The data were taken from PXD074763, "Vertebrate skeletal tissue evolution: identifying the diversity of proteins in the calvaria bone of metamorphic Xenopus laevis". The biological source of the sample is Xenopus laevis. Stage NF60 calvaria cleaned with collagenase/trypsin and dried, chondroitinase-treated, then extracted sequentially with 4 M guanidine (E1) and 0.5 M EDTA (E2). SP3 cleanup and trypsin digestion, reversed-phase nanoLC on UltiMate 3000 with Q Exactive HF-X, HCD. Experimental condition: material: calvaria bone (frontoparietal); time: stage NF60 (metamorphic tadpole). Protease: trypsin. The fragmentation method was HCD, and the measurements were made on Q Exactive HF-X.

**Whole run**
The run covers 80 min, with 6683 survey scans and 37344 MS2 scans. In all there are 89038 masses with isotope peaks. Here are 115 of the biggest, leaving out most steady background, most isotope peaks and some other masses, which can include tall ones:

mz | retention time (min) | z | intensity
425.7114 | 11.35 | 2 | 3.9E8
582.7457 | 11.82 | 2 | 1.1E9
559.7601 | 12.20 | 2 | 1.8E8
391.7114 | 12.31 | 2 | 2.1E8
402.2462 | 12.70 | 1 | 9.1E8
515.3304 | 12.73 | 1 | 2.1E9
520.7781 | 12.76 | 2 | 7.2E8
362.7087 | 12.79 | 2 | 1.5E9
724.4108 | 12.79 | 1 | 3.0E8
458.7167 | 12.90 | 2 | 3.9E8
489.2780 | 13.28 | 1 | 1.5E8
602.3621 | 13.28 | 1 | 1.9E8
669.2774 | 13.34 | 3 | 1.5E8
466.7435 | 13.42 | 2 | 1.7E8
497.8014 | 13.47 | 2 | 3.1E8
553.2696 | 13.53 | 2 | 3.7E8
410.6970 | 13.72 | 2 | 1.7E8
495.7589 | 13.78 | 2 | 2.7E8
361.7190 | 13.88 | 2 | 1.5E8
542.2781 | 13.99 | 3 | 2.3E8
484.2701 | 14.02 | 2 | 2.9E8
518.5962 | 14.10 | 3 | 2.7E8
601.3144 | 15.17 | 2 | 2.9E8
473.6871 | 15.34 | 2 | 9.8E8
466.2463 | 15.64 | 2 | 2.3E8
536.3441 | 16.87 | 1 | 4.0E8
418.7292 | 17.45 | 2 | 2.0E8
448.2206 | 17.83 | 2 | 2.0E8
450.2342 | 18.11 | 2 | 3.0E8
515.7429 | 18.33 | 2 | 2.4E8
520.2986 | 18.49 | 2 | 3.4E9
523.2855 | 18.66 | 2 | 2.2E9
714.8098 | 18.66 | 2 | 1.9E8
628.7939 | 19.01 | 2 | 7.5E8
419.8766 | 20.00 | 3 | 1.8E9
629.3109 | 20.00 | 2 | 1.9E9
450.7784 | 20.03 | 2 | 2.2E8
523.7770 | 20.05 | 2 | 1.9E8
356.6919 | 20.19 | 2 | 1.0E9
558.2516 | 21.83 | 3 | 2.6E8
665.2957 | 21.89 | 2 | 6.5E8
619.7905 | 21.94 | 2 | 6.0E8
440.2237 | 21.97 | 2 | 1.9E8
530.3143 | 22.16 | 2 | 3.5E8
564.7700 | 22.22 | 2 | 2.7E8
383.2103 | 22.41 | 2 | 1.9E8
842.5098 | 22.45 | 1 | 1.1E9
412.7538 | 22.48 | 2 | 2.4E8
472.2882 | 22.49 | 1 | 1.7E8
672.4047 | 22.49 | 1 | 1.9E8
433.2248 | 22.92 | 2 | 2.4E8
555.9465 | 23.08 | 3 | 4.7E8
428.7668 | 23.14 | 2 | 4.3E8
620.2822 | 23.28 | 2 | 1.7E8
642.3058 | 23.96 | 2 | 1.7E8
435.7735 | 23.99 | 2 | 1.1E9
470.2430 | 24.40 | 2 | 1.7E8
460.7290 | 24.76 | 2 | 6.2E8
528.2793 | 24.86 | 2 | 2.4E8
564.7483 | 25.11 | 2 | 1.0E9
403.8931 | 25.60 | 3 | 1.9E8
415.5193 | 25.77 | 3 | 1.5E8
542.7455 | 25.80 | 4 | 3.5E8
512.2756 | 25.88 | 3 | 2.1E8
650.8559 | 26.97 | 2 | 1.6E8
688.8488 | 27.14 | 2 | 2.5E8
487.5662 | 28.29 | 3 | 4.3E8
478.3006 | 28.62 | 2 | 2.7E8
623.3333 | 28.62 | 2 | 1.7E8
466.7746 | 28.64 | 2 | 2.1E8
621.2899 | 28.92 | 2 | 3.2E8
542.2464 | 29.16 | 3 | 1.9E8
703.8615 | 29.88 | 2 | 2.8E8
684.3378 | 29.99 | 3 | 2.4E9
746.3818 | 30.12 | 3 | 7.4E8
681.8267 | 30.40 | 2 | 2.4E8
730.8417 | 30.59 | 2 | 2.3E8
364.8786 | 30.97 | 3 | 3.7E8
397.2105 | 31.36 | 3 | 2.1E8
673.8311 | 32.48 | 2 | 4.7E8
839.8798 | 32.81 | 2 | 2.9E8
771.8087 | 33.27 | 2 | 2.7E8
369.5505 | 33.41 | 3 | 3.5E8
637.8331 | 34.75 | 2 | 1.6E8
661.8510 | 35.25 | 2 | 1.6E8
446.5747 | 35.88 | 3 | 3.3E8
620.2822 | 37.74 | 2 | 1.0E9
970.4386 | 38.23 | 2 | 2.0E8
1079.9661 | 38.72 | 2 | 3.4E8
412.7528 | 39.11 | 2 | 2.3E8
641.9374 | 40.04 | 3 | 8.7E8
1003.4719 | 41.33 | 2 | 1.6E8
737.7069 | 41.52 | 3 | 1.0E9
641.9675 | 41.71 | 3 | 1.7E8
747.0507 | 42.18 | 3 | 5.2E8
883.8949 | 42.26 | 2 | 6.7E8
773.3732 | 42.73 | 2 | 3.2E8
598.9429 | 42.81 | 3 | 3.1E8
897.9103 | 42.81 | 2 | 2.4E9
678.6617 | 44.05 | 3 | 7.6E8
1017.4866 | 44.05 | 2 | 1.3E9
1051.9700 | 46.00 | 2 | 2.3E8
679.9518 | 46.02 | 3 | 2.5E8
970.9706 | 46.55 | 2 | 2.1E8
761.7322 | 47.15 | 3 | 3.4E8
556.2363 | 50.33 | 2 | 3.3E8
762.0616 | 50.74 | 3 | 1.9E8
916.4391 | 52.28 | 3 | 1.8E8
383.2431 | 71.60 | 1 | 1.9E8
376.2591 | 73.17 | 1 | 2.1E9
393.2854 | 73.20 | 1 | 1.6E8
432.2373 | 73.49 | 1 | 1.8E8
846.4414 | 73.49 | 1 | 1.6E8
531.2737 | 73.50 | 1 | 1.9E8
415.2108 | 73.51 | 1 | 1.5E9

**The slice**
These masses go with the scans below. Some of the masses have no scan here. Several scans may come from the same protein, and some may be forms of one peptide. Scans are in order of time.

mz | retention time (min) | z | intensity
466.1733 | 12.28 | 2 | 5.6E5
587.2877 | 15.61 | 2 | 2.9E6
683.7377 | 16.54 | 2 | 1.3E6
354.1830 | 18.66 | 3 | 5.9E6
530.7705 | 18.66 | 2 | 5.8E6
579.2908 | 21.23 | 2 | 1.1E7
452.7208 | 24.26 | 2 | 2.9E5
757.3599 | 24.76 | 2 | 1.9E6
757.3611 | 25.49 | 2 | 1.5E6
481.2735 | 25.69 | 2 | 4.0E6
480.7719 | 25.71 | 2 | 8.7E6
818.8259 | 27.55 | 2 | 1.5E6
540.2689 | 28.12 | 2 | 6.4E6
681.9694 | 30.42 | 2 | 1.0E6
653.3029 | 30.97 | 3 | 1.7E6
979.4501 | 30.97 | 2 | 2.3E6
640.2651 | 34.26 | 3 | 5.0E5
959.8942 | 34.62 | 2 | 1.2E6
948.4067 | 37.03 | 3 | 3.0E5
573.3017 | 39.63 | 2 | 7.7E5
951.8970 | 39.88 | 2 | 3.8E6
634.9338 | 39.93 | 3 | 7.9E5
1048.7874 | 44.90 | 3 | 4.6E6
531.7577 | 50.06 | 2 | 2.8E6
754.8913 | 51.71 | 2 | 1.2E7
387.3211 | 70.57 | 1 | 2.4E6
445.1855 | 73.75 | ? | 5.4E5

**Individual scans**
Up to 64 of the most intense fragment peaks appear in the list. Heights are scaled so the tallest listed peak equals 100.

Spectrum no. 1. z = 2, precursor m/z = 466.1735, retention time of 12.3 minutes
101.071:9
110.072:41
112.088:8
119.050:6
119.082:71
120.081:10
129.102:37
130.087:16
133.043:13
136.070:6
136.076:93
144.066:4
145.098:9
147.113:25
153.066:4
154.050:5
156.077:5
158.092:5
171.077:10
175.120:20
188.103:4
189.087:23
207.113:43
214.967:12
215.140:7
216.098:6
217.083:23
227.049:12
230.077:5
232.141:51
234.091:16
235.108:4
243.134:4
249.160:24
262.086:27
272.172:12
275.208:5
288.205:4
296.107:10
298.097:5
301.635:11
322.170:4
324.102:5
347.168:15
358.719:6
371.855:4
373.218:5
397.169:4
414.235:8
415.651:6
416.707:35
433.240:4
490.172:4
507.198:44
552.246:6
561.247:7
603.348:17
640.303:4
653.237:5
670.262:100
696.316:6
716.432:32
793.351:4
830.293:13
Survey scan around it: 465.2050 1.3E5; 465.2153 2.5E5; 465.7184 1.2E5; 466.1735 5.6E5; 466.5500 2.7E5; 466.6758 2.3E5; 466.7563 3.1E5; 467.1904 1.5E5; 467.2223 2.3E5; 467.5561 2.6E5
Sequence: TC(+57.02)YC(+57.02)DGR
Confidence: 99%
Other contenders: -
Protein: Vitamin K-dependent protein S (XELAEV_18014251mg, A0A974DFS0)
Assigned peaks: 670.262 (y5) | 136.076 (imm. Y) | 232.141 (y2) | 507.198 (y4) | 262.086 (b2) | 175.120 (y1) | 234.091 (a2) | 347.168 (y3) | 830.293 (y6) | 133.043 (imm. C(cam)) | 112.088 (imm. R-NH3) | 415.651 (y6++) | 158.092 (y1-NH3) | 653.237 (y5-NH3) | 490.172 (y4-NH3)

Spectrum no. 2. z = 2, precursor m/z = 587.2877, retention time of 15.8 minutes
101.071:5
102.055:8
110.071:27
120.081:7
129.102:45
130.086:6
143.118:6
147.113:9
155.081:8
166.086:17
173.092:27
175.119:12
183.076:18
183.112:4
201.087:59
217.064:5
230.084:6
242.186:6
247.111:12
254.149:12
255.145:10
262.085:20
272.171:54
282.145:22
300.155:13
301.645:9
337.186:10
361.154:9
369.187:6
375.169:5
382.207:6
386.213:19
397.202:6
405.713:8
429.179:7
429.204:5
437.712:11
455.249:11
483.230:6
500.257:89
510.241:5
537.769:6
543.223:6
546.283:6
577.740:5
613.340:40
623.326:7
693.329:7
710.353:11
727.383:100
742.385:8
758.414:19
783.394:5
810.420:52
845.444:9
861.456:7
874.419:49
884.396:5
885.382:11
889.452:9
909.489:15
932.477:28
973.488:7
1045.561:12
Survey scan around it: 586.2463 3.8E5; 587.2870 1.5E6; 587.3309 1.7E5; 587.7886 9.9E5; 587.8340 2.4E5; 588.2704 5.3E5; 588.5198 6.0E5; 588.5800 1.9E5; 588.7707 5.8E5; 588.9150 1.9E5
Sequence: EAVM(+15.99)NINNPR
Confidence: 99%
Other contenders: -
Protein: Vitamin K-dependent protein S (XELAEV_18014251mg, A0A974DFS0)
Assigned peaks: 727.383 (y6) | 500.257 (y4) | 201.087 (b2) | 272.171 (y2) | 810.420 (y7-CH4SO) | 874.419 (y7) | 613.340 (y5) | 173.092 (a2) | 282.145 (b3-H2O) | 262.085 (int(M(+15.99)N)) | 386.213 (y3) | 183.076 (b2-H2O) | 909.489 (y8-CH4SO) | 300.155 (b3) | 175.119 (y1) | 247.111 (int(VM(+15.99))) | 437.712 (y7++) | 885.382 (b8-NH3) | 710.353 (y6-NH3) | 255.145 (y2-NH3) | 361.154 (int(VM(+15.99)N)) | 405.713 (y7-CH4SO++) | 102.055 (a1) | 973.488 (y8) | 429.179 (b4-H2O) | 543.223 (b5-H2O) | 483.230 (y4-NH3) | 369.187 (y3-NH3) | 375.169 (int(M(+15.99)NI)) | 884.396 (b8-H2O) | 429.204 (y7-NH3++)

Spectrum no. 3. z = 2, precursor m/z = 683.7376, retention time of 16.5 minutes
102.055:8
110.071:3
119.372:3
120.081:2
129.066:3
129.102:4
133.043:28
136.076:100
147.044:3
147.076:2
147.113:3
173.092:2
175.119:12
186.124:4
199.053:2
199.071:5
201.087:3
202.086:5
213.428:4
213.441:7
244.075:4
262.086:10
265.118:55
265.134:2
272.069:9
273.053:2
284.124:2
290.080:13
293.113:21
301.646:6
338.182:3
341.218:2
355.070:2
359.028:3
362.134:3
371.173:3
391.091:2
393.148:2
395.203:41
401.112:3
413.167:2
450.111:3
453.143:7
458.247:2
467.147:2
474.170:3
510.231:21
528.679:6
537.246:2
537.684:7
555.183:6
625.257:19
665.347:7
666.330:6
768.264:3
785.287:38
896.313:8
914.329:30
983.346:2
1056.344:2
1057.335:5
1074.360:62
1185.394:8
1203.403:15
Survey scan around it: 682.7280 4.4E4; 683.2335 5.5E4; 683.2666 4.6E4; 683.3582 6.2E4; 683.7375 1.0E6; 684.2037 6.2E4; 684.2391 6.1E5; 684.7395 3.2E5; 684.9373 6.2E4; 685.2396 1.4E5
Sequence: YEC(+57.02)EC(+57.02)DN(+0.98)GYR
Confidence: 99%
Other contenders: -
Protein: Vitamin K-dependent protein S (XELAEV_18014251mg, A0A974DFS0)
Assigned peaks: 136.076 (imm. Y) | 1074.360 (y8) | 265.118 (a2) | 395.203 (y3) | 785.287 (y6) | 914.329 (y7) | 133.043 (imm. C(cam)) | 293.113 (b2) | 510.231 (y4) | 625.257 (y5) | 1203.403 (y9) | 290.080 (int(EC(+57.02))) | 175.119 (y1) | 262.086 (int(EC(+57.02)-CO)) | 272.069 (int(EC(+57.02)-H2O)) | 102.055 (imm. E) | 1185.394 (y9-H2O) | 896.313 (y7-H2O) | 453.143 (b3) | 537.684 (y8++) | 528.679 (y8-H2O++) | 1057.335 (y8-NH3) | 338.182 (y2) | 450.111 (int(C(+57.02)EC(+57.02))) | 768.264 (y6-NH3) | 391.091 (int(C(+57.02)DN(+0.98))) | 393.148 (y6++) | 1056.344 (y8-H2O)

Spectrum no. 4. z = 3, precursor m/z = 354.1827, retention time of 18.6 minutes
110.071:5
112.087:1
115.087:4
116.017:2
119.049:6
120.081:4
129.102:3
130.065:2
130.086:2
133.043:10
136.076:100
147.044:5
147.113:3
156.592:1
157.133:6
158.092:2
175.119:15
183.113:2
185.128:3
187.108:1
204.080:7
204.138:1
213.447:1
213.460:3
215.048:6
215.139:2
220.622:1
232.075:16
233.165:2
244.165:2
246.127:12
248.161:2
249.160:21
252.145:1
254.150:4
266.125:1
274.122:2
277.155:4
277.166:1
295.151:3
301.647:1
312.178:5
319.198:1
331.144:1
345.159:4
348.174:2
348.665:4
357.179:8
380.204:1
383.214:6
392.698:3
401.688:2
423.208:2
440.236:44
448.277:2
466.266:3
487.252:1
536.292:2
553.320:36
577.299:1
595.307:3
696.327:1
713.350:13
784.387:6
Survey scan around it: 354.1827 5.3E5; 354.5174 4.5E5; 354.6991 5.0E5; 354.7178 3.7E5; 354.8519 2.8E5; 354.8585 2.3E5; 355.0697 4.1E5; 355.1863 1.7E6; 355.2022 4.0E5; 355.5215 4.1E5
Sequence: YLAC(+57.02)LGAHR
Confidence: 99%
Other contenders: -
Protein: Vitamin K-dependent protein S (XELAEV_18014251mg, A0A974DFS0)
Assigned peaks: 136.076 (imm. Y) | 440.236 (y4) | 553.320 (y5) | 249.160 (a2) | 232.075 (int(AC(+57.02))) | 175.119 (y1) | 713.350 (y6) | 246.127 (int(C(+57.02)L-CO)) | 133.043 (imm. C(cam)) | 357.179 (y6++) | 204.080 (int(AC(+57.02)-CO)) | 157.133 (int(LA-CO)) | 383.214 (y3) | 784.387 (y7) | 312.178 (y2) | 110.071 (imm. H) | 345.159 (int(LAC(+57.02))) | 348.665 (y6-NH3++) | 277.155 (b2) | 185.128 (int(LA)) | 392.698 (y7++) | 295.151 (y2-NH3) | 423.208 (y4-NH3) | 536.292 (y5-NH3) | 274.122 (int(C(+57.02)L)) | 158.092 (y1-NH3) | 266.125 (int(GAH)) | 112.087 (imm. R-NH3) | 220.622 (y4++) | 156.592 (y2++) | 277.166 (y5++) | 331.144 (int(C(+57.02)LG)) | 696.327 (y6-NH3)

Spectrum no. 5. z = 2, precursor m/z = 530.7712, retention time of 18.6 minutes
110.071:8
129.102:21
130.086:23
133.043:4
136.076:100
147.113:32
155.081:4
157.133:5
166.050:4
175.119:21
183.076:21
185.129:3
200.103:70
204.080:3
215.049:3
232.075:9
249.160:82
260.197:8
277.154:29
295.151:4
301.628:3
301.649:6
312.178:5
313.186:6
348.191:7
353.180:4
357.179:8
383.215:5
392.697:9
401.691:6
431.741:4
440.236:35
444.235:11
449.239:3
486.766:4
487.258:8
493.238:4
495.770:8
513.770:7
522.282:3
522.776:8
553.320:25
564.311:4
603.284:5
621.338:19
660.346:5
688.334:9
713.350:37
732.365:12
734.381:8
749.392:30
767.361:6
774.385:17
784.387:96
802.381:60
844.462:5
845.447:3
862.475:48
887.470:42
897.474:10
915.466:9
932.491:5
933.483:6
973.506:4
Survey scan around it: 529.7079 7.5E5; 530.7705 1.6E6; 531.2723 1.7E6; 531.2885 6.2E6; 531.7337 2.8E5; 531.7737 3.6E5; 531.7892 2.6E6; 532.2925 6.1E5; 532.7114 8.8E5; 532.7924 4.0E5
The same neutral mass as scan 4, at another charge and at about the same time. Shared peaks include that scan's y2, y3, y4, y5, y6, y6++, y7 and y7++.
Sequence: YLAC(+57.02)LGAHR
Confidence: 99%
Other contenders: -
Protein: Vitamin K-dependent protein S (XELAEV_18014251mg, A0A974DFS0)
Assigned peaks: 136.076 (imm. Y) | 784.387 (y7) | 249.160 (a2) | 713.350 (y6) | 440.236 (y4) | 277.154 (b2) | 553.320 (y5) | 175.119 (y1) | 897.474 (y8) | 392.697 (y7++) | 232.075 (int(AC(+57.02))) | 110.071 (imm. H) | 357.179 (y6++) | 348.191 (b3) | 767.361 (y7-NH3) | 312.178 (y2) | 383.215 (y3) | 157.133 (int(LA-CO)) | 133.043 (imm. C(cam)) | 295.151 (y2-NH3) | 185.129 (int(LA)) | 449.239 (y8++) | 204.080 (int(AC(+57.02)-CO))

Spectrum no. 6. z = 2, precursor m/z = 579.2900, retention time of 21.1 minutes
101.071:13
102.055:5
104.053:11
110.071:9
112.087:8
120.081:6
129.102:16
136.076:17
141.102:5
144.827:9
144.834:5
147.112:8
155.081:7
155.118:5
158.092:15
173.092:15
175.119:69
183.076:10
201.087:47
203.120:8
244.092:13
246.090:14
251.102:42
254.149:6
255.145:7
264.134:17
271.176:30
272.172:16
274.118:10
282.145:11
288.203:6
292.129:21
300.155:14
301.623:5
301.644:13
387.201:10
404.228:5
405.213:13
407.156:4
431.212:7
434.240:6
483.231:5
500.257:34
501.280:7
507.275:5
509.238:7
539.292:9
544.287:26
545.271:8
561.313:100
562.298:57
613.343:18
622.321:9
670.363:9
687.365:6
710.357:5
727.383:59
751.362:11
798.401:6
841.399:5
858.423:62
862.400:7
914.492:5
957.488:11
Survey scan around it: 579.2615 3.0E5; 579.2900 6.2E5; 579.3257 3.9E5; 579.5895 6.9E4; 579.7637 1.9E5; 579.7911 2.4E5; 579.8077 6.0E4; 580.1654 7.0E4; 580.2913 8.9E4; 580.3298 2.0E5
Compared with scan 2, this peptide measures about 16.00 Da lighter. Shared peaks include scan 2's b2, b3, y1, y2, y4, y5 and y6. Moved by the same mass: scan 2's y7 to 858.423, y8 to 957.488.
Sequence: EAVMNINNPR
Confidence: 99%
Other contenders: -
Protein: Vitamin K-dependent protein S (XELAEV_18014251mg, A0A974DFS0)
Assigned peaks: 175.119 (y1) | 858.423 (y7) | 727.383 (y6) | 201.087 (b2) | 500.257 (y4) | 613.343 (y5) | 272.172 (y2) | 173.092 (a2) | 158.092 (y1-NH3) | 300.155 (b3) | 246.090 (int(MN)) | 104.053 (imm. M) | 957.488 (y8) | 282.145 (b3-H2O) | 183.076 (b2-H2O) | 112.087 (imm. R-NH3) | 255.145 (y2-NH3) | 710.357 (y6-NH3) | 102.055 (a1) | 841.399 (y7-NH3) | 483.231 (y4-NH3)
Looks chimeric with: DYQELM(+15.99)NTK/2 at m/z 579.26, with 147.112 (y1) | 407.156 (b3) | 509.238 (y4) | 622.321 (y5) | 751.362 (y6)

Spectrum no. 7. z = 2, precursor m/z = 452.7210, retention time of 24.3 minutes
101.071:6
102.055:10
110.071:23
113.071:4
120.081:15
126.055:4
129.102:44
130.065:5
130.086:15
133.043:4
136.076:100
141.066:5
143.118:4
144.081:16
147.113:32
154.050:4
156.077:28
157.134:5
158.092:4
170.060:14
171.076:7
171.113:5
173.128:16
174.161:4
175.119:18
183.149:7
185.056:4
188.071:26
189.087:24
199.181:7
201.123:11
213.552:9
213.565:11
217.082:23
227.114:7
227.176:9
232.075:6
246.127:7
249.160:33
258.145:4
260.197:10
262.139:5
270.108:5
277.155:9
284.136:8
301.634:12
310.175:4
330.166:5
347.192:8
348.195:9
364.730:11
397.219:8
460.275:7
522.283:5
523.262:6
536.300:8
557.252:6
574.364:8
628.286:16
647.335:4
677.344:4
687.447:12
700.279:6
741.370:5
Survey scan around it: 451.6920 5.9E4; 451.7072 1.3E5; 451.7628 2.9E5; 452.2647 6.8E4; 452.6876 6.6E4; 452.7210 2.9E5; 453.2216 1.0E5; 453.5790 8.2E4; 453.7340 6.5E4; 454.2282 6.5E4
Relative to scan 4, this peptide measures about 156.10 Da lighter. Recurring here: that scan's b2. Moved by the same mass: that scan's y2 to 156.077 (y1 here), y3 to 227.114 (y2 here), y4 to 284.136 (y3 here), y5 to 397.219 (y4 here), y6 to 557.252 (y5 here).
Sequence: YLAC(+57.02)LGAH
Confidence: 99%
Other contenders: -
Protein: Vitamin K-dependent protein S (XELAEV_18014251mg, A0A974DFS0)
Assigned peaks: 136.076 (imm. Y) | 249.160 (a2) | 156.077 (y1) | 110.071 (imm. H) | 628.286 (y6) | 348.195 (b3) | 277.155 (b2) | 284.136 (y3) | 397.219 (y4) | 227.114 (y2) | 557.252 (y5) | 741.370 (y7) | 133.043 (imm. C(cam))

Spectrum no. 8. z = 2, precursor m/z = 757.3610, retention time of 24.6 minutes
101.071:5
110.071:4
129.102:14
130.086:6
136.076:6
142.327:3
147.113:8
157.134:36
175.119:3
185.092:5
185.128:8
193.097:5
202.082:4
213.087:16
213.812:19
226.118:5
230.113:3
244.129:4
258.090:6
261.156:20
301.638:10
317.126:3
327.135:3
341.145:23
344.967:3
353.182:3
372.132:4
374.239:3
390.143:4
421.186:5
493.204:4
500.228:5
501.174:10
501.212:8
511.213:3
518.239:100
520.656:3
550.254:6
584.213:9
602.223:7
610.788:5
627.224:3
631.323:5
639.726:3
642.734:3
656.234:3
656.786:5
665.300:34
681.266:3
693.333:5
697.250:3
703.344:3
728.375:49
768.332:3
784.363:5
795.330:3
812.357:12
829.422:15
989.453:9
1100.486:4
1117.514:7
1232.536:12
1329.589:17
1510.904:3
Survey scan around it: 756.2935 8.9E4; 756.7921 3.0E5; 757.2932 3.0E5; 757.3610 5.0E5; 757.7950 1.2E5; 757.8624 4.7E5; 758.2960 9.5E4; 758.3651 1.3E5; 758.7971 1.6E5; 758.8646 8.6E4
Sequence: ALPDQC(+57.02)TPLPC(+57.02)NK
Confidence: 50%
Other contenders: AIPDQC(+57.02)TPLPC(+57.02)NK - 50%
Mass alone cannot separate the I and L versions.
Protein: Vitamin K-dependent protein S (XELAEV_18014251mg, A0A974DFS0)
Assigned peaks under the best match: 518.239 (y4) | 728.375 (y6) | 157.134 (a2) | 665.300 (y11++) | 341.145 (int(PDQ)) | 261.156 (y2) | 1329.589 (y11) | 213.087 (int(PD)) | 829.422 (y7) | 129.102 (y1-H2O) | 1232.536 (y10) | 501.174 (int(PDQC(+57.02))) | 989.453 (y8) | 501.212 (y4-NH3) | 147.113 (y1) | 185.128 (b2) | 602.223 (int(PDQC(+57.02)T)) | 1117.514 (y9) | 550.254 (y9-H2O++) | 130.086 (y1-NH3) | 258.090 (int(PC(+57.02))) | 500.228 (y4-H2O) | 101.071 (imm. Q) | 421.186 (y3) | 656.786 (y11-NH3++) | 631.323 (y5) | 185.092 (int(PD-CO)) | 244.129 (y2-NH3) | 1100.486 (y9-NH3) | 372.132 (int(PC(+57.02)N)) | 390.143 (int(QC(+57.02)T)) | 768.332 (b7-H2O)

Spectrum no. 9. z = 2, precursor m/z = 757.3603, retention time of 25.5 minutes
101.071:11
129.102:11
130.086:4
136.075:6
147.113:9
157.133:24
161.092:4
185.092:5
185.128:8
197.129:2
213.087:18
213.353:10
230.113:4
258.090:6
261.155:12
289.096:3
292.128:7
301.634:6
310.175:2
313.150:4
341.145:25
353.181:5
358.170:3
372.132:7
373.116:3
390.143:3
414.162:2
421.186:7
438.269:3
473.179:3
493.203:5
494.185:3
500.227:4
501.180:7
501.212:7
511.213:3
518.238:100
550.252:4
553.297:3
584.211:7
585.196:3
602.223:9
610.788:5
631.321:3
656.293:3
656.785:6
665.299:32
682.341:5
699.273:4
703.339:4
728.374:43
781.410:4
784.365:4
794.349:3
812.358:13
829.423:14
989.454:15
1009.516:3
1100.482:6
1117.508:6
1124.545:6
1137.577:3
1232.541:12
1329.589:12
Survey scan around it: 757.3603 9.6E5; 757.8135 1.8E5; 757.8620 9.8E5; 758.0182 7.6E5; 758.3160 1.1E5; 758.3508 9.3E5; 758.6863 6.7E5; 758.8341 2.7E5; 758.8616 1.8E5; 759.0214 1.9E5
Sequence: ALPDQC(+57.02)TPLPC(+57.02)NK
Confidence: 50%
Other contenders: AIPDQC(+57.02)TPLPC(+57.02)NK - 50%
Mass alone cannot separate the I and L versions.
Protein: Vitamin K-dependent protein S (XELAEV_18014251mg, A0A974DFS0)
Assigned peaks under the best match: 518.238 (y4) | 728.374 (y6) | 665.299 (y11++) | 341.145 (int(PDQ)) | 157.133 (a2) | 213.087 (int(PD)) | 989.454 (y8) | 829.423 (y7) | 1329.589 (y11) | 261.155 (y2) | 1232.541 (y10) | 101.071 (imm. Q) | 129.102 (y1-H2O) | 147.113 (y1) | 602.223 (int(PDQC(+57.02)T)) | 185.128 (b2) | 501.212 (y4-NH3) | 421.186 (y3) | 372.132 (int(PC(+57.02)N)) | 258.090 (int(PC(+57.02))) | 1100.482 (y9-NH3) | 1117.508 (y9) | 656.785 (y11-NH3++) | 185.092 (int(PD-CO)) | 550.252 (y9-H2O++) | 500.227 (y4-H2O) | 699.273 (int(PDQC(+57.02)TP)) | 130.086 (y1-NH3) | 631.321 (y5) | 390.143 (int(QC(+57.02)T)) | 289.096 (int(QC(+57.02))) | 656.293 (y11-H2O++)

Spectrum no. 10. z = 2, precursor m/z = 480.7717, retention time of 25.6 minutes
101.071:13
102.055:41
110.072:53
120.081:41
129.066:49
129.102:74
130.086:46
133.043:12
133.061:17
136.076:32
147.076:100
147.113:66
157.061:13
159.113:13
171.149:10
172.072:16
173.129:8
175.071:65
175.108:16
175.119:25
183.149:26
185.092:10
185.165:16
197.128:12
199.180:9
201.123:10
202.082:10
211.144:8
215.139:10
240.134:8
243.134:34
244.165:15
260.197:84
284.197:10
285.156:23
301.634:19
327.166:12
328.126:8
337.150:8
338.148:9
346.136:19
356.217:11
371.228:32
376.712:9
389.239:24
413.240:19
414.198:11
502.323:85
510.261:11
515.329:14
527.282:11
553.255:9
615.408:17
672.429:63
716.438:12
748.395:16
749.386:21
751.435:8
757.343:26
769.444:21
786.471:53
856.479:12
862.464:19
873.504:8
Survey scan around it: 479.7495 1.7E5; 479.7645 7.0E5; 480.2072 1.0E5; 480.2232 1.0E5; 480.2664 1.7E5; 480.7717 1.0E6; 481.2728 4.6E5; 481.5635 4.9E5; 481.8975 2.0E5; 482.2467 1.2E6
Sequence: SSNGILEIK
Confidence: 99%
Other contenders: -
Protein: Vitamin K-dependent protein S (XELAEV_18014251mg, A0A974DFS0)
Assigned peaks: 147.076 (a2) | 502.323 (y4) | 260.197 (y2) | 129.102 (y1-H2O) | 147.113 (y1) | 175.071 (b2) | 672.429 (y6) | 786.471 (y7) | 130.086 (y1-NH3) | 102.055 (imm. E) | 243.134 (int(LE)) | 371.228 (y3-H2O) | 389.239 (y3) | 285.156 (int(NGI)) | 769.444 (y7-NH3) | 413.240 (int(GILE)) | 346.136 (b4) | 615.408 (y5) | 172.072 (int(NG)) | 157.061 (b2-H2O) | 856.479 (y8-NH3) | 356.217 (int(ILE)) | 202.082 (int(SN)) | 284.197 (int(GIL)) | 215.139 (int(LE-CO)) | 328.126 (b4-H2O) | 873.504 (y8)

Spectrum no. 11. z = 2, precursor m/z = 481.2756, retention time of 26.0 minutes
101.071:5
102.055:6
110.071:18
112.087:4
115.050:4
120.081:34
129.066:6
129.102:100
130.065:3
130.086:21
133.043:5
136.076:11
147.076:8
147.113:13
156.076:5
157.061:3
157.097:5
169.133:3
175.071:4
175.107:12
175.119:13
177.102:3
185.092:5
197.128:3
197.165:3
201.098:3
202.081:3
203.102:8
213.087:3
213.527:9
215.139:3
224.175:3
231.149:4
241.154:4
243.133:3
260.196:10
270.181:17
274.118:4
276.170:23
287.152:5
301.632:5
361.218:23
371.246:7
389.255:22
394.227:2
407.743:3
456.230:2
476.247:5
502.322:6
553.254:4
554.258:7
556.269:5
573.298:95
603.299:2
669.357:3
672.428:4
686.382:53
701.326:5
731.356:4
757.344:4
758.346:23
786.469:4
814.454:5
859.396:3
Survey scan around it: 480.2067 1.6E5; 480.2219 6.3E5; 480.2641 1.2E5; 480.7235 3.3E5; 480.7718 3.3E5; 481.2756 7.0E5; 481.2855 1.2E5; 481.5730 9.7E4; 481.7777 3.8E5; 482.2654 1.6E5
Sequence: FKLPDVSR
Confidence: 95%
Other contenders: -
Protein: Vitamin K-dependent protein S (XELAEV_18014251mg, A0A974DFS0)
Assigned peaks: 573.298 (y5) | 686.382 (y6) | 120.081 (imm. F) | 276.170 (b2) | 361.218 (y3) | 389.255 (b3) | 175.119 (y1) | 371.246 (b3-H2O) | 287.152 (y5++) | 476.247 (y4) | 185.092 (int(PD-CO)) | 556.269 (y5-NH3) | 112.087 (imm. R-NH3) | 213.087 (int(PD)) | 407.743 (y7++) | 669.357 (y6-NH3)

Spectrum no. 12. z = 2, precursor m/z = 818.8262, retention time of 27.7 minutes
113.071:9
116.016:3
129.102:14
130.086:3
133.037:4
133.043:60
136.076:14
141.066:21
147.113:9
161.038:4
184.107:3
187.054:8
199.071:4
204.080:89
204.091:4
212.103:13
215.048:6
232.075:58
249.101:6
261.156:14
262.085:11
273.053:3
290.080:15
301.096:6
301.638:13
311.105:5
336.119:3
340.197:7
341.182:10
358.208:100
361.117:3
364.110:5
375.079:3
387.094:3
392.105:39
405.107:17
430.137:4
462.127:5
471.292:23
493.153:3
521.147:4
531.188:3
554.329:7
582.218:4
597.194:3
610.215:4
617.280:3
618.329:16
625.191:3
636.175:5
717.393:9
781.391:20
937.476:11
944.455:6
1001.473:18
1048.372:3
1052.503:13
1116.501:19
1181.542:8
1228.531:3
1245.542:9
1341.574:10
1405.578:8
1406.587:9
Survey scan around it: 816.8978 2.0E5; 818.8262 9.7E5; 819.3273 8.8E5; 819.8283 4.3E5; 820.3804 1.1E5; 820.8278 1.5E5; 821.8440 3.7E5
Sequence: C(+57.02)AC(+57.02)EDGYYM(+15.99)LPNK
Confidence: 99%
Other contenders: -
Protein: Vitamin K-dependent protein S (XELAEV_18014251mg, A0A974DFS0)
Assigned peaks: 358.208 (y3) | 204.080 (a2) | 133.043 (a1) | 232.075 (b2) | 392.105 (b3) | 471.292 (y4) | 781.391 (y6) | 1116.501 (y9) | 1001.473 (y8) | 405.107 (int(C(+57.02)ED)) | 618.329 (y5) | 290.080 (int(C(+57.02)E)) | 136.076 (imm. Y) | 261.156 (y2) | 129.102 (y1-H2O) | 212.103 (int(PN)) | 1052.503 (y9-CH4SO) | 262.085 (int(C(+57.02)E-CO)) | 937.476 (y8-CH4SO) | 1341.574 (y11-CH4SO) | 341.182 (y3-NH3) | 147.113 (y1) | 1245.542 (y10) | 1406.587 (y11 isotope) | 717.393 (y6-CH4SO) | 1405.578 (y11) | 1181.542 (y10-CH4SO) | 340.197 (y3-H2O) | 554.329 (y5-CH4SO) | 944.455 (y7) | 636.175 (b5) | 364.110 (a3) | 311.105 (int(YM(+15.99))) | 462.127 (int(C(+57.02)EDG)) | 521.147 (b4) | 387.094 (int(C(+57.02)ED-H2O)) | 493.153 (a4) | 336.119 (int(DGY)) | 531.188 (int(GYYM(+15.99))) | 184.107 (int(PN-CO)) | 361.117 (int(AC(+57.02)E)) | 130.086 (y1-NH3)

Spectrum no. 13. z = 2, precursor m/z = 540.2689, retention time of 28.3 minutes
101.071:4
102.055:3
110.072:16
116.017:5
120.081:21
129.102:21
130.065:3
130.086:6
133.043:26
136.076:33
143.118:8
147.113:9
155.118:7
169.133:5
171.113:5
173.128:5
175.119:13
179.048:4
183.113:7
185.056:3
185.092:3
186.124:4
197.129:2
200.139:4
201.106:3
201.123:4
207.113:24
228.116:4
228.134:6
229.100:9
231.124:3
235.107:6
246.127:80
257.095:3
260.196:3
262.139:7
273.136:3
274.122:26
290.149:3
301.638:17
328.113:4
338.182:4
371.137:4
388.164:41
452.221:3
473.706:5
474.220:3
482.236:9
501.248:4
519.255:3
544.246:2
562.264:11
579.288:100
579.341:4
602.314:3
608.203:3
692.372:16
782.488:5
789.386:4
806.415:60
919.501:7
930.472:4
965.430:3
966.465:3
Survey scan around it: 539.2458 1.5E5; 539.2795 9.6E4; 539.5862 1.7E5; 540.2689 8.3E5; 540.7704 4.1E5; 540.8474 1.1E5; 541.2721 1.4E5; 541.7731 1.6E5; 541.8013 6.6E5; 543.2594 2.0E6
Sequence: C(+57.02)LNLPGSYR
Confidence: 85%
Other contenders: C(+57.02)LNIPGSYR - 5%; C(+57.02)INIPGSYR - 5%
Mass alone cannot separate the I and L versions.
Protein: Vitamin K-dependent protein S (XELAEV_18014251mg, A0A974DFS0)
Assigned peaks under the best match: 579.288 (y5) | 246.127 (a2) | 806.415 (y7) | 388.164 (b3) | 136.076 (imm. Y) | 133.043 (a1) | 274.122 (b2) | 692.372 (y6) | 175.119 (y1) | 562.264 (y5-NH3) | 482.236 (y4) | 919.501 (y8) | 228.134 (int(LN)) | 789.386 (y7-NH3) | 200.139 (int(LN-CO)) | 501.248 (b4) | 338.182 (y2) | 371.137 (b3-NH3) | 290.149 (y5++)

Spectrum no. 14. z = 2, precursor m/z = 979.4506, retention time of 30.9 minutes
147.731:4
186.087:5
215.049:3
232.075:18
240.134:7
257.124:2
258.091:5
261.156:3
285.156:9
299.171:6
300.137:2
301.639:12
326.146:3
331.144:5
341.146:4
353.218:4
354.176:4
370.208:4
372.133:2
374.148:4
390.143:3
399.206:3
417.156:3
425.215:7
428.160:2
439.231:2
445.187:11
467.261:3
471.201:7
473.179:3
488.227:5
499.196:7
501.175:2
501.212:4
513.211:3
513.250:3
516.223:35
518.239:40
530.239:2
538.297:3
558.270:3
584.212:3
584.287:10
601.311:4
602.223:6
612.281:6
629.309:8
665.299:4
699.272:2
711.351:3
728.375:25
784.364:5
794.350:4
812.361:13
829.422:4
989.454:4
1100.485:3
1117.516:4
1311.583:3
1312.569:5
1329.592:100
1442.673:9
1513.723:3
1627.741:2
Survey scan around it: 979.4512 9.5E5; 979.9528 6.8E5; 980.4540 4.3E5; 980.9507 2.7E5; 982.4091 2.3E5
Sequence: AC(+57.02)VNALPDQC(+57.02)TPLPC(+57.02)NK
Confidence: 50%
Other contenders: AC(+57.02)VNAIPDQC(+57.02)TPLPC(+57.02)NK - 50%
Mass alone cannot separate the I and L versions.
Protein: Vitamin K-dependent protein S (XELAEV_18014251mg, A0A974DFS0)
Assigned peaks under the best match: 1329.592 (y11) | 518.239 (y4) | 516.223 (b5) | 728.375 (y6) | 232.075 (b2) | 445.187 (b4) | 1442.673 (y12) | 285.156 (int(VNA)) | 629.309 (b6) | 499.196 (b5-NH3) | 299.171 (int(NAL)) | 602.223 (int(PDQC(+57.02)T)) | 612.281 (b6-NH3) | 331.144 (b3) | 1312.569 (y11-NH3) | 258.091 (int(PC(+57.02))) | 186.087 (int(NA)) | 488.227 (a5) | 1117.516 (y9) | 829.422 (y7) | 374.148 (int(C(+57.02)VN)) | 665.299 (y11++) | 989.454 (y8) | 601.311 (a6) | 501.212 (y4-NH3) | 341.146 (int(PDQ)) | 1513.723 (y13) | 711.351 (y6-NH3) | 261.156 (y2) | 390.143 (int(QC(+57.02)T)) | 1311.583 (y11-H2O) | 1100.485 (y9-NH3) | 501.175 (int(PDQC(+57.02))) | 428.160 (b4-NH3) | 1627.741 (y14) | 372.133 (int(PC(+57.02)N)) | 699.272 (int(PDQC(+57.02)TP))

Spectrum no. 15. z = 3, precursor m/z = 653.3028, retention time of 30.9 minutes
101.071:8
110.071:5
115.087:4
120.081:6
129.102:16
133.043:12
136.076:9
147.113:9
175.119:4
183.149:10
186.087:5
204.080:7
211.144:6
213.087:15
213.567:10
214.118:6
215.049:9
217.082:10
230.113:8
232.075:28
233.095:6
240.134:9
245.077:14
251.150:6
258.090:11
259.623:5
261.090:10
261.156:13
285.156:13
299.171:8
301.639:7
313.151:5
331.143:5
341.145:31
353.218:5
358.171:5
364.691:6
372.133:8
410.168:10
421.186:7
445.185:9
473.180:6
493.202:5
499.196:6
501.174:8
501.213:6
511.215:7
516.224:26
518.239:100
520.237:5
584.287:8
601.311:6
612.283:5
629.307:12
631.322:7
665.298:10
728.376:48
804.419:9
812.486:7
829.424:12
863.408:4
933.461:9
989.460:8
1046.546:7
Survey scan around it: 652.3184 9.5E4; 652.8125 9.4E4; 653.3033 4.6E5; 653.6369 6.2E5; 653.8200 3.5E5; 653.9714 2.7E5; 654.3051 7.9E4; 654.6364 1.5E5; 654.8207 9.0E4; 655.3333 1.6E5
Sequence: AC(+57.02)VNALPDQC(+57.02)TPLPC(+57.02)NK
Confidence: 50%
Other contenders: AC(+57.02)VNAIPDQC(+57.02)TPLPC(+57.02)NK - 50%
Mass alone cannot separate the I and L versions.
Protein: Vitamin K-dependent protein S (XELAEV_18014251mg, A0A974DFS0)
Assigned peaks under the best match: 518.239 (y4) | 728.376 (y6) | 341.145 (int(PDQ)) | 232.075 (b2) | 516.224 (b5) | 129.102 (y1-H2O) | 213.087 (int(PD)) | 285.156 (int(VNA)) | 261.156 (y2) | 829.424 (y7) | 629.307 (b6) | 133.043 (imm. C(cam)) | 258.090 (int(PC(+57.02))) | 183.149 (int(LP-CO)) | 665.298 (y11++) | 147.113 (y1) | 445.185 (b4) | 101.071 (imm. Q) | 501.174 (int(PDQC(+57.02))) | 989.460 (y8) | 372.133 (int(PC(+57.02)N)) | 299.171 (int(NAL)) | 421.186 (y3) | 631.322 (y5) | 204.080 (a2) | 501.213 (y4-NH3) | 499.196 (b5-NH3) | 364.691 (y6++) | 601.311 (a6) | 214.118 (int(VN)) | 211.144 (int(LP)) | 186.087 (int(NA)) | 331.143 (b3) | 259.623 (y4++) | 612.283 (b6-NH3)

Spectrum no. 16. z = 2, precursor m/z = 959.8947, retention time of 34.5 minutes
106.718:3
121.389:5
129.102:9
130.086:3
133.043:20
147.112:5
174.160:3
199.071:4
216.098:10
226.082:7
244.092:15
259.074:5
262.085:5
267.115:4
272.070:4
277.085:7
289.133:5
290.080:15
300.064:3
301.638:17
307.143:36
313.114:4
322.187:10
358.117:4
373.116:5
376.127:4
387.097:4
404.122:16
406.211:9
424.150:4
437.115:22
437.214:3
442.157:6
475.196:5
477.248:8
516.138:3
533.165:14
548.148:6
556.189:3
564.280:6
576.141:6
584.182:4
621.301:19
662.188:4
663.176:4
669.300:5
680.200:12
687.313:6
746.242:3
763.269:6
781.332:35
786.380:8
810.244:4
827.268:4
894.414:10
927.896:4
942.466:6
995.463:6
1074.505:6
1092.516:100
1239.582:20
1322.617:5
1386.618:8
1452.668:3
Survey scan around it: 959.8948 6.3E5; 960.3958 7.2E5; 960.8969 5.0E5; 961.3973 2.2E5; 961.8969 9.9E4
Sequence: NEC(+57.02)EM(+15.99)FPTIC(+57.02)GSAVC(+57.02)K
Confidence: 99%
Other contenders: -
Protein: Vitamin K-dependent protein S (XELAEV_18014251mg, A0A974DFS0)
Assigned peaks: 1092.516 (y10) | 307.143 (y2) | 781.332 (y7) | 437.115 (int(C(+57.02)EM(+15.99))) | 1239.582 (y11) | 133.043 (imm. C(cam)) | 621.301 (y6) | 404.122 (b3) | 290.080 (int(EC(+57.02))) | 244.092 (b2) | 533.165 (b4) | 680.200 (b5) | 216.098 (a2) | 894.414 (y8) | 129.102 (y1-H2O) | 406.211 (y3) | 477.248 (y4) | 1386.618 (y12) | 277.085 (int(EM(+15.99))) | 226.082 (b2-H2O) | 763.269 (b6-CH4SO) | 1074.505 (y10-H2O) | 995.463 (y9) | 564.280 (y5) | 289.133 (y2-H2O) | 1322.617 (y12-CH4SO) | 147.112 (y1) | 262.085 (int(EC(+57.02)-CO)) | 259.074 (int(EM(+15.99)-H2O)) | 663.176 (b5-NH3) | 424.150 (int(EM(+15.99)F)) | 927.896 (precursor-CH4SO++) | 662.188 (b5-H2O) | 810.244 (b6-NH3) | 376.127 (a3) | 272.070 (int(EC(+57.02)-H2O)) | 584.182 (int(C(+57.02)EM(+15.99)F)) | 827.268 (b6) | 387.097 (b3-NH3) | 516.138 (b4-NH3) | 130.086 (y1-NH3)

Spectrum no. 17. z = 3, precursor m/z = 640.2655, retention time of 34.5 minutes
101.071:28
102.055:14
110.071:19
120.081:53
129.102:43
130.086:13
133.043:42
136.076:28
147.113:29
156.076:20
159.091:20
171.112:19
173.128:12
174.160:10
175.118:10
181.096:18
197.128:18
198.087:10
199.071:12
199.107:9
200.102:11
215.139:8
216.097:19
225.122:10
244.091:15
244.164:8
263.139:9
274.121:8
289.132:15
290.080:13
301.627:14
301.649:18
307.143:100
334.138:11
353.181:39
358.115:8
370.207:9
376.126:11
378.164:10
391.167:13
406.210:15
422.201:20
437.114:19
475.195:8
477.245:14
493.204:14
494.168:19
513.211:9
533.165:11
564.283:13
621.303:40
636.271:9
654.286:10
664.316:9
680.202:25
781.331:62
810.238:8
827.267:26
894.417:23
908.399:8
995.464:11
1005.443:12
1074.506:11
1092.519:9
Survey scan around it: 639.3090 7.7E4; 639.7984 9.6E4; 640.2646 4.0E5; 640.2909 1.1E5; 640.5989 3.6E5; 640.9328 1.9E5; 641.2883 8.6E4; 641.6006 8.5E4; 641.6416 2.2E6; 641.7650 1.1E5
Same neutral mass as scan 16, at another charge and at about the same time. Shared peaks include that scan's y3, y4, y5, y6, y7, y8, y9 and y10.
Sequence: NEC(+57.02)EM(+15.99)FPTIC(+57.02)GSAVC(+57.02)K
Confidence: 99%
Other contenders: -
Protein: Vitamin K-dependent protein S (XELAEV_18014251mg, A0A974DFS0)
Assigned peaks: 307.143 (y2) | 781.331 (y7) | 120.081 (imm. F) | 129.102 (y1-H2O) | 133.043 (imm. C(cam)) | 621.303 (y6) | 147.113 (y1) | 827.267 (b6) | 680.202 (b5) | 894.417 (y8) | 171.112 (int(AV)) | 216.097 (a2) | 437.114 (int(C(+57.02)EM(+15.99))) | 181.096 (int(PT-H2O)) | 197.128 (int(TI-H2O)) | 289.132 (y2-H2O) | 406.210 (y3) | 244.091 (b2) | 477.245 (y4) | 102.055 (imm. E) | 130.086 (y1-NH3) | 564.283 (y5) | 391.167 (y7++) | 290.080 (int(EC(+57.02))) | 995.464 (y9) | 376.126 (a3) | 533.165 (b4) | 1074.506 (y10-H2O) | 1092.519 (y10) | 199.107 (int(PT)) | 215.139 (int(TI)) | 274.121 (int(IC(+57.02))) | 810.238 (b6-NH3)

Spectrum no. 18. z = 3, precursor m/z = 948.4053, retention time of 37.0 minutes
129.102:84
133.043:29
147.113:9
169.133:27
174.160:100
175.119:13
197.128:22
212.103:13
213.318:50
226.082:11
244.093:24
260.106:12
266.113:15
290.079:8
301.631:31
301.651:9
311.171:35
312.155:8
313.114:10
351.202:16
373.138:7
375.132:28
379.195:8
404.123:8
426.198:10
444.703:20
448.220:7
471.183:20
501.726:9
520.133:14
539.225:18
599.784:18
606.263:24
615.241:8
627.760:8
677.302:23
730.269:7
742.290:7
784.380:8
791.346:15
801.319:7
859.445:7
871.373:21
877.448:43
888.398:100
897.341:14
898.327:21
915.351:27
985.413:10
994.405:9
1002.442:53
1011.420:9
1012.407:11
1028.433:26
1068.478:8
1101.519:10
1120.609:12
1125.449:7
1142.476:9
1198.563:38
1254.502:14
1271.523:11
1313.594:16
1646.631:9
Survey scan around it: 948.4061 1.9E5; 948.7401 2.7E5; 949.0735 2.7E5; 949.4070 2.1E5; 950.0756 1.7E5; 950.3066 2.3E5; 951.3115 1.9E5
Sequence: QGPLC(+57.02)DEDINEC(+57.02)VDPVNPNAGC(+57.02)NQK
Confidence: 99%
Other contenders: -
Protein: Vitamin K-dependent protein S (XELAEV_18014251mg, A0A974DFS0)
Assigned peaks: 888.398 (y8) | 129.102 (y1-H2O) | 1002.442 (y9) | 1198.563 (y11) | 311.171 (int(PVN)) | 133.043 (imm. C(cam)) | 375.132 (int(C(+57.02)VD)) | 169.133 (int(PV-CO)) | 915.351 (b8) | 1028.433 (b9) | 606.263 (y5) | 244.093 (int(NE)) | 677.302 (y6) | 197.128 (int(PV)) | 898.327 (b8-NH3) | 871.373 (y8-NH3) | 444.703 (y8++) | 599.784 (y11++) | 539.225 (b5-NH3) | 1313.594 (y12) | 791.346 (y7) | 266.113 (b3-NH3) | 897.341 (b8-H2O) | 1254.502 (b11-NH3) | 520.133 (int(C(+57.02)DED)) | 212.103 (int(NP)) | 260.106 (int(C(+57.02)V)) | 1271.523 (b11) | 226.082 (int(NE-H2O)) | 1101.519 (y10) | 426.198 (int(DPVN)) | 985.413 (y9-NH3) | 147.113 (y1) | 501.726 (y9++) | 1142.476 (b10) | 404.123 (int(NEC(+57.02))) | 379.195 (b4-NH3) | 290.079 (int(EC(+57.02))) | 312.155 (int(VDP)) | 615.241 (int(PLC(+57.02)DE)) | 730.269 (int(PLC(+57.02)DED)) | 1125.449 (b10-NH3)

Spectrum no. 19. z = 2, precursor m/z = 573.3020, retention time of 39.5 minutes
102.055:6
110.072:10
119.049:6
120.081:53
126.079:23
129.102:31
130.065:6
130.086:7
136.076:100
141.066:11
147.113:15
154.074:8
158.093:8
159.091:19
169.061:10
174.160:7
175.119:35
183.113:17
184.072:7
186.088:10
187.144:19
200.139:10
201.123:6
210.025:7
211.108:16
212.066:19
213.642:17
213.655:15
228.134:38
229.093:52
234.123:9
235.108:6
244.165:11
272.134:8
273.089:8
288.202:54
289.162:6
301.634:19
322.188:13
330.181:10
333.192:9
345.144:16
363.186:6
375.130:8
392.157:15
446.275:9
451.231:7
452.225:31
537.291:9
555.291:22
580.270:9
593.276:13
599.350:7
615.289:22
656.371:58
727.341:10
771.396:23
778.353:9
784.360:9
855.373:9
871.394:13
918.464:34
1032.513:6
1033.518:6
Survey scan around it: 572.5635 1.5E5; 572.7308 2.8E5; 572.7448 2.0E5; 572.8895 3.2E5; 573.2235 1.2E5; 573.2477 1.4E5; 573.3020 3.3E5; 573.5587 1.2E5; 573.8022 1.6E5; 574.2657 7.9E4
Sequence: LNFDGPVDLR
Confidence: 99%
Other contenders: -
Protein: Vitamin K-dependent protein S (XELAEV_18014251mg, A0A974DFS0)
Assigned peaks: 656.371 (y6) | 288.202 (y2) | 120.081 (imm. F) | 228.134 (b2) | 175.119 (y1) | 918.464 (y8) | 771.396 (y7) | 211.108 (b2-NH3) | 200.139 (a2) | 158.093 (y1-NH3) | 599.350 (y5) | 1033.518 (y9 isotope) | 1032.513 (y9)

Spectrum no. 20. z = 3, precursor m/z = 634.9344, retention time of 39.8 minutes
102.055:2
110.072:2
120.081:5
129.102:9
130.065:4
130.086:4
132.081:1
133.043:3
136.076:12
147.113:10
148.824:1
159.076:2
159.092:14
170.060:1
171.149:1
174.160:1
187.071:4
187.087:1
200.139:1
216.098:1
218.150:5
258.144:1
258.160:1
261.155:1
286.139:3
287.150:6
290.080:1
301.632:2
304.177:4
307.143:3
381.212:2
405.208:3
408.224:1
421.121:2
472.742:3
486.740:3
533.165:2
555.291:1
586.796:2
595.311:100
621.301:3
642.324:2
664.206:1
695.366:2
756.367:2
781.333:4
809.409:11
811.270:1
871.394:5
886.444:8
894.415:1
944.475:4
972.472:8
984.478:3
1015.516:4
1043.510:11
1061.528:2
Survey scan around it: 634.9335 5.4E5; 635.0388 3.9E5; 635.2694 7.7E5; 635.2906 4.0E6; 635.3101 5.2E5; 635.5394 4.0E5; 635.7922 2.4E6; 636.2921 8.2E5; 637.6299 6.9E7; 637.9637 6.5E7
Against scan 17, the neutral mass is about 15.99 Da lighter. Shared peaks include that scan's b4, y1, y2, y6, y7 and y8. Shifted by that mass: scan 17's b5 to 664.206, b6 to 811.270.
Sequence: NEC(+57.02)EMFPTIC(+57.02)GSAVC(+57.02)K
Confidence: 90%
Other contenders: -
Protein: Vitamin K-dependent protein S (XELAEV_18014251mg, A0A974DFS0)
Assigned peaks: 147.113 (y1) | 129.102 (y1-H2O) | 120.081 (imm. F) | 781.333 (y7) | 130.086 (y1-NH3) | 133.043 (imm. C(cam)) | 307.143 (y2) | 621.301 (y6) | 102.055 (imm. E) | 533.165 (b4) | 664.206 (b5) | 894.415 (y8) | 216.098 (a2) | 811.270 (b6)

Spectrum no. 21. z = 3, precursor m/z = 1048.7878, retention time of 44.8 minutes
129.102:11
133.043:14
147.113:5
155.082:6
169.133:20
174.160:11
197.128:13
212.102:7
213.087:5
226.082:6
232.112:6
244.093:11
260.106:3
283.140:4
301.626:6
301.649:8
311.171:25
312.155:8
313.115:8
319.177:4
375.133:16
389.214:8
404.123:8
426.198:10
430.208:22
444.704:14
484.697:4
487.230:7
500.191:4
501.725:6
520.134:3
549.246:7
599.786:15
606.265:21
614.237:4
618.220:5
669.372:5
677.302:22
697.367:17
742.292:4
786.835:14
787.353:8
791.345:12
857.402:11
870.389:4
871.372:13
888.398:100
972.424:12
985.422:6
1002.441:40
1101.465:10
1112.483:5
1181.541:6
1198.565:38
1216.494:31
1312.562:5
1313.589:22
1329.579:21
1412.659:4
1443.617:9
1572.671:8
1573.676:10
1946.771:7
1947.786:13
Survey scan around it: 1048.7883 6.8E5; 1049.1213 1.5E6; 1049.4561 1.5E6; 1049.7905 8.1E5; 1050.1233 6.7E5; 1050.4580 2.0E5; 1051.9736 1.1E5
Relative to scan 18, the neutral mass is about 301.15 Da heavier. Recurring here: scan 18's y7, y8, y8++, y9, y9++, y11, y11++ and y12. Moved by the same mass: that scan's b8 to 1216.494 (b11 here), b9 to 1329.579 (b12 here), b10 to 1443.617 (b13 here), b11 to 1572.671 (b14 here).
Sequence: PGFQGPLC(+57.02)DEDINEC(+57.02)VDPVNPNAGC(+57.02)NQK
Confidence: 99%
Other contenders: -
Protein: Vitamin K-dependent protein S (XELAEV_18014251mg, A0A974DFS0)
Assigned peaks: 888.398 (y8) | 1002.441 (y9) | 1198.565 (y11) | 1216.494 (b11) | 311.171 (int(PVN)) | 677.302 (y6) | 430.208 (b4) | 1313.589 (y12) | 606.265 (y5) | 1329.579 (b12) | 169.133 (int(PV-CO)) | 697.367 (b7) | 375.133 (int(C(+57.02)VD)) | 599.786 (y11++) | 133.043 (imm. C(cam)) | 444.704 (y8++) | 871.372 (y8-NH3) | 197.128 (int(PV)) | 972.424 (b9) | 791.345 (y7) | 244.093 (int(NE)) | 857.402 (b8) | 129.102 (y1-H2O) | 1573.676 (b14 isotope) | 1101.465 (b10) | 426.198 (int(DPVN)) | 1443.617 (b13) | 389.214 (y3) | 312.155 (int(VDP)) | 1572.671 (b14) | 404.123 (int(NEC(+57.02))) | 487.230 (b5) | 212.102 (int(NP)) | 549.246 (y4) | 985.422 (y9-NH3) | 226.082 (int(NE-H2O)) | 501.725 (y9++) | 1181.541 (y11-NH3) | 155.082 (b2) | 232.112 (int(C(+57.02)V-CO)) | 213.087 (int(DP)) | 669.372 (a7) | 1312.562 (b12-NH3) | 147.113 (y1) | 614.237 (int(PNAGC(+57.02)N)) | 283.140 (int(QGP)) | 500.191 (int(PNAGC(+57.02))) | 1412.659 (y13) | 260.106 (int(C(+57.02)V)) | 520.134 (int(C(+57.02)DED))

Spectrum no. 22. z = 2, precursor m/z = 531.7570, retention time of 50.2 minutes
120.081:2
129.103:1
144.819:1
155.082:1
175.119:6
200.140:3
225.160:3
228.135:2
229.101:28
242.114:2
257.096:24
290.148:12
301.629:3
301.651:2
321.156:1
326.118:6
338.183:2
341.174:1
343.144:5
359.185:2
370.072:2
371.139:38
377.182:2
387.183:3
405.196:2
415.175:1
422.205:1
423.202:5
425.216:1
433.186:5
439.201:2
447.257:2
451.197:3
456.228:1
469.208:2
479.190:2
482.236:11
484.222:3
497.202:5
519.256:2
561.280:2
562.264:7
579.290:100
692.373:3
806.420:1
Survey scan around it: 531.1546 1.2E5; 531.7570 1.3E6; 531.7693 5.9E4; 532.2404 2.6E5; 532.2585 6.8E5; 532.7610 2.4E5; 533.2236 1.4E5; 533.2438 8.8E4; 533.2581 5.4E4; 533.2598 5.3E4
Compared with scan 13, this peptide measures about 17.02 Da lighter. The peaks in common include that scan's y1, y2, y4, y5, y5++, y6 and y7. Moved by the same mass: that scan's b2 to 257.096, b3 to 371.139, b4 to 484.222.
Sequence: C(+39.99)LNLPGSYR
Confidence: 60%
Other contenders: C(+39.99)LNIPGSYR - 5%; C(+39.99)INIPGSYR - 5%
Mass alone cannot separate the I and L versions.
Protein: Vitamin K-dependent protein S (XELAEV_18014251mg, A0A974DFS0), if the peptide is right
Assigned peaks under the best match: 579.290 (y5) | 371.139 (b3) | 229.101 (a2) | 257.096 (b2) | 290.148 (y5++) | 482.236 (y4) | 562.264 (y5-NH3) | 175.119 (y1) | 343.144 (a3) | 484.222 (b4) | 692.373 (y6) | 200.140 (int(LN-CO)) | 561.280 (y5-H2O) | 242.114 (int(PGS)) | 338.183 (y2) | 228.135 (int(LN)) | 806.420 (y7) | 321.156 (y2-NH3) | 155.082 (int(PG)) | 456.228 (a4) | 425.216 (y3)

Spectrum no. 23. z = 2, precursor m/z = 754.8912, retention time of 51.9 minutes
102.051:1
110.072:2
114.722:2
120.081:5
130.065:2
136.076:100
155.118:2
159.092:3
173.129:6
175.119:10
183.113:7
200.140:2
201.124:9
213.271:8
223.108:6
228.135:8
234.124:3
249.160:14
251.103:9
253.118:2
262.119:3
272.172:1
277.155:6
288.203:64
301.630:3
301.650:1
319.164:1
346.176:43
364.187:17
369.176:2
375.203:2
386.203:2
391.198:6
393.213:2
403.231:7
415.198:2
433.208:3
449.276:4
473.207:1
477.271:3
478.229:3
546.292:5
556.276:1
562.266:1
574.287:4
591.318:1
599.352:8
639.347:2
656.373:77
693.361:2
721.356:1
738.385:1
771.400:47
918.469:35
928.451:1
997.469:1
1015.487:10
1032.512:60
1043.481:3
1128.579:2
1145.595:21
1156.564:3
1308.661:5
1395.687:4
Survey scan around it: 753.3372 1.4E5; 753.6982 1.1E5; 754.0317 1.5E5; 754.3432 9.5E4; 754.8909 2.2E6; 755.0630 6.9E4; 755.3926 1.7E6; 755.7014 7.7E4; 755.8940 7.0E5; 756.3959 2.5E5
Compared with scan 19, this peptide measures about 363.18 Da heavier. The peaks in common include scan 19's y1, y2, y5, y6, y7, y8 and y9. Moved by the same mass: that scan's b2 to 591.318 (b5 here).
Sequence: LSYLNFDGPVDLR
Confidence: 99%
Other contenders: -
Protein: Vitamin K-dependent protein S (XELAEV_18014251mg, A0A974DFS0)
Assigned peaks: 136.076 (imm. Y) | 656.373 (y6) | 288.203 (y2) | 1032.512 (y9) | 771.400 (y7) | 346.176 (b3-H2O) | 918.469 (y8) | 1145.595 (y10) | 364.187 (b3) | 249.160 (int(YL-CO)) | 175.119 (y1) | 1015.487 (y9-NH3) | 251.103 (int(SY)) | 201.124 (b2) | 599.352 (y5) | 228.135 (int(LN)) | 183.113 (b2-H2O) | 403.231 (y3) | 277.155 (int(YL)) | 391.198 (int(YLN)) | 173.129 (a2) | 223.108 (int(SY-CO)) | 1308.661 (y11) | 120.081 (imm. F) | 574.287 (b5-NH3) | 449.276 (a4) | 1395.687 (y12) | 234.124 (int(NF-CO)) | 262.119 (int(NF)) | 477.271 (b4) | 478.229 (int(SYLN)) | 375.203 (int(LNF)) | 1128.579 (y10-NH3) | 639.347 (y6-NH3) | 200.140 (int(LN-CO)) | 386.203 (y7++) | 369.176 (int(DGPV)) | 721.356 (b6-NH3) | 738.385 (b6) | 591.318 (b5)

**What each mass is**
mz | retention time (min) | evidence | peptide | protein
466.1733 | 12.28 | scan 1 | TC(+57.02)YC(+57.02)DGR | Vitamin K-dependent protein S (A0A974DFS0)
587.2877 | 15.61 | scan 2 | EAVM(+15.99)NINNPR | Vitamin K-dependent protein S (A0A974DFS0)
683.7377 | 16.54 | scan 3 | YEC(+57.02)EC(+57.02)DN(+0.98)GYR | Vitamin K-dependent protein S (A0A974DFS0)
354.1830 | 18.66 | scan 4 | YLAC(+57.02)LGAHR | Vitamin K-dependent protein S (A0A974DFS0)
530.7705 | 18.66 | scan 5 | YLAC(+57.02)LGAHR | Vitamin K-dependent protein S (A0A974DFS0)
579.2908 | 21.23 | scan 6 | EAVMNINNPR | Vitamin K-dependent protein S (A0A974DFS0)
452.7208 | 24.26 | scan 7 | YLAC(+57.02)LGAH | Vitamin K-dependent protein S (A0A974DFS0)
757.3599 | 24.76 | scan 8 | ALPDQC(+57.02)TPLPC(+57.02)NK (I or L uncertain) | Vitamin K-dependent protein S (A0A974DFS0)
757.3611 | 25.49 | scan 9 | ALPDQC(+57.02)TPLPC(+57.02)NK (I or L uncertain) | Vitamin K-dependent protein S (A0A974DFS0)
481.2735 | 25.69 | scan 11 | FKLPDVSR | Vitamin K-dependent protein S (A0A974DFS0)
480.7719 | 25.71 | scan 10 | SSNGILEIK | Vitamin K-dependent protein S (A0A974DFS0)
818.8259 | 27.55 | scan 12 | C(+57.02)AC(+57.02)EDGYYM(+15.99)LPNK | Vitamin K-dependent protein S (A0A974DFS0)
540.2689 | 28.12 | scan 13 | C(+57.02)LNLPGSYR | Vitamin K-dependent protein S (A0A974DFS0)
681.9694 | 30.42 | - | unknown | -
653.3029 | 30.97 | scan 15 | AC(+57.02)VNALPDQC(+57.02)TPLPC(+57.02)NK (I or L uncertain) | Vitamin K-dependent protein S (A0A974DFS0)
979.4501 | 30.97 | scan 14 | AC(+57.02)VNALPDQC(+57.02)TPLPC(+57.02)NK (I or L uncertain) | Vitamin K-dependent protein S (A0A974DFS0)
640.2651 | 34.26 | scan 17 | NEC(+57.02)EM(+15.99)FPTIC(+57.02)GSAVC(+57.02)K | Vitamin K-dependent protein S (A0A974DFS0)
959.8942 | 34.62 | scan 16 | NEC(+57.02)EM(+15.99)FPTIC(+57.02)GSAVC(+57.02)K | Vitamin K-dependent protein S (A0A974DFS0)
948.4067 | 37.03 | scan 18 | QGPLC(+57.02)DEDINEC(+57.02)VDPVNPNAGC(+57.02)NQK | Vitamin K-dependent protein S (A0A974DFS0)
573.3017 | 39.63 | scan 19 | LNFDGPVDLR | Vitamin K-dependent protein S (A0A974DFS0)
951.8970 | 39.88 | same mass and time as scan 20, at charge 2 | NEC(+57.02)EMFPTIC(+57.02)GSAVC(+57.02)K | Vitamin K-dependent protein S (A0A974DFS0)
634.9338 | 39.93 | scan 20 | NEC(+57.02)EMFPTIC(+57.02)GSAVC(+57.02)K | Vitamin K-dependent protein S (A0A974DFS0)
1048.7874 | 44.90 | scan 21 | PGFQGPLC(+57.02)DEDINEC(+57.02)VDPVNPNAGC(+57.02)NQK | Vitamin K-dependent protein S (A0A974DFS0)
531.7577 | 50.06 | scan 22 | C(+39.99)LNLPGSYR (uncertain) | Vitamin K-dependent protein S (A0A974DFS0), if the peptide is right
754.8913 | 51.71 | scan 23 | LSYLNFDGPVDLR | Vitamin K-dependent protein S (A0A974DFS0)
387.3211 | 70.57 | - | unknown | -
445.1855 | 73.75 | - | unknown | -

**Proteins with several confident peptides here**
- Scans 1, 2, 3, 4, 5, 6, 7, 8, 9, 10, 11, 12, 13, 14, 15, 16, 17, 18, 19, 20, 21 and 23: 16 peptides of Vitamin K-dependent protein S (XELAEV_18014251mg, A0A974DFS0). These scans cover residues 86-94, 101-130, 149-198, 205-220, 226-235, 266-272, 318-325, 405-414 and 419-427 of its 673 residues. Scan 22 may belong here too.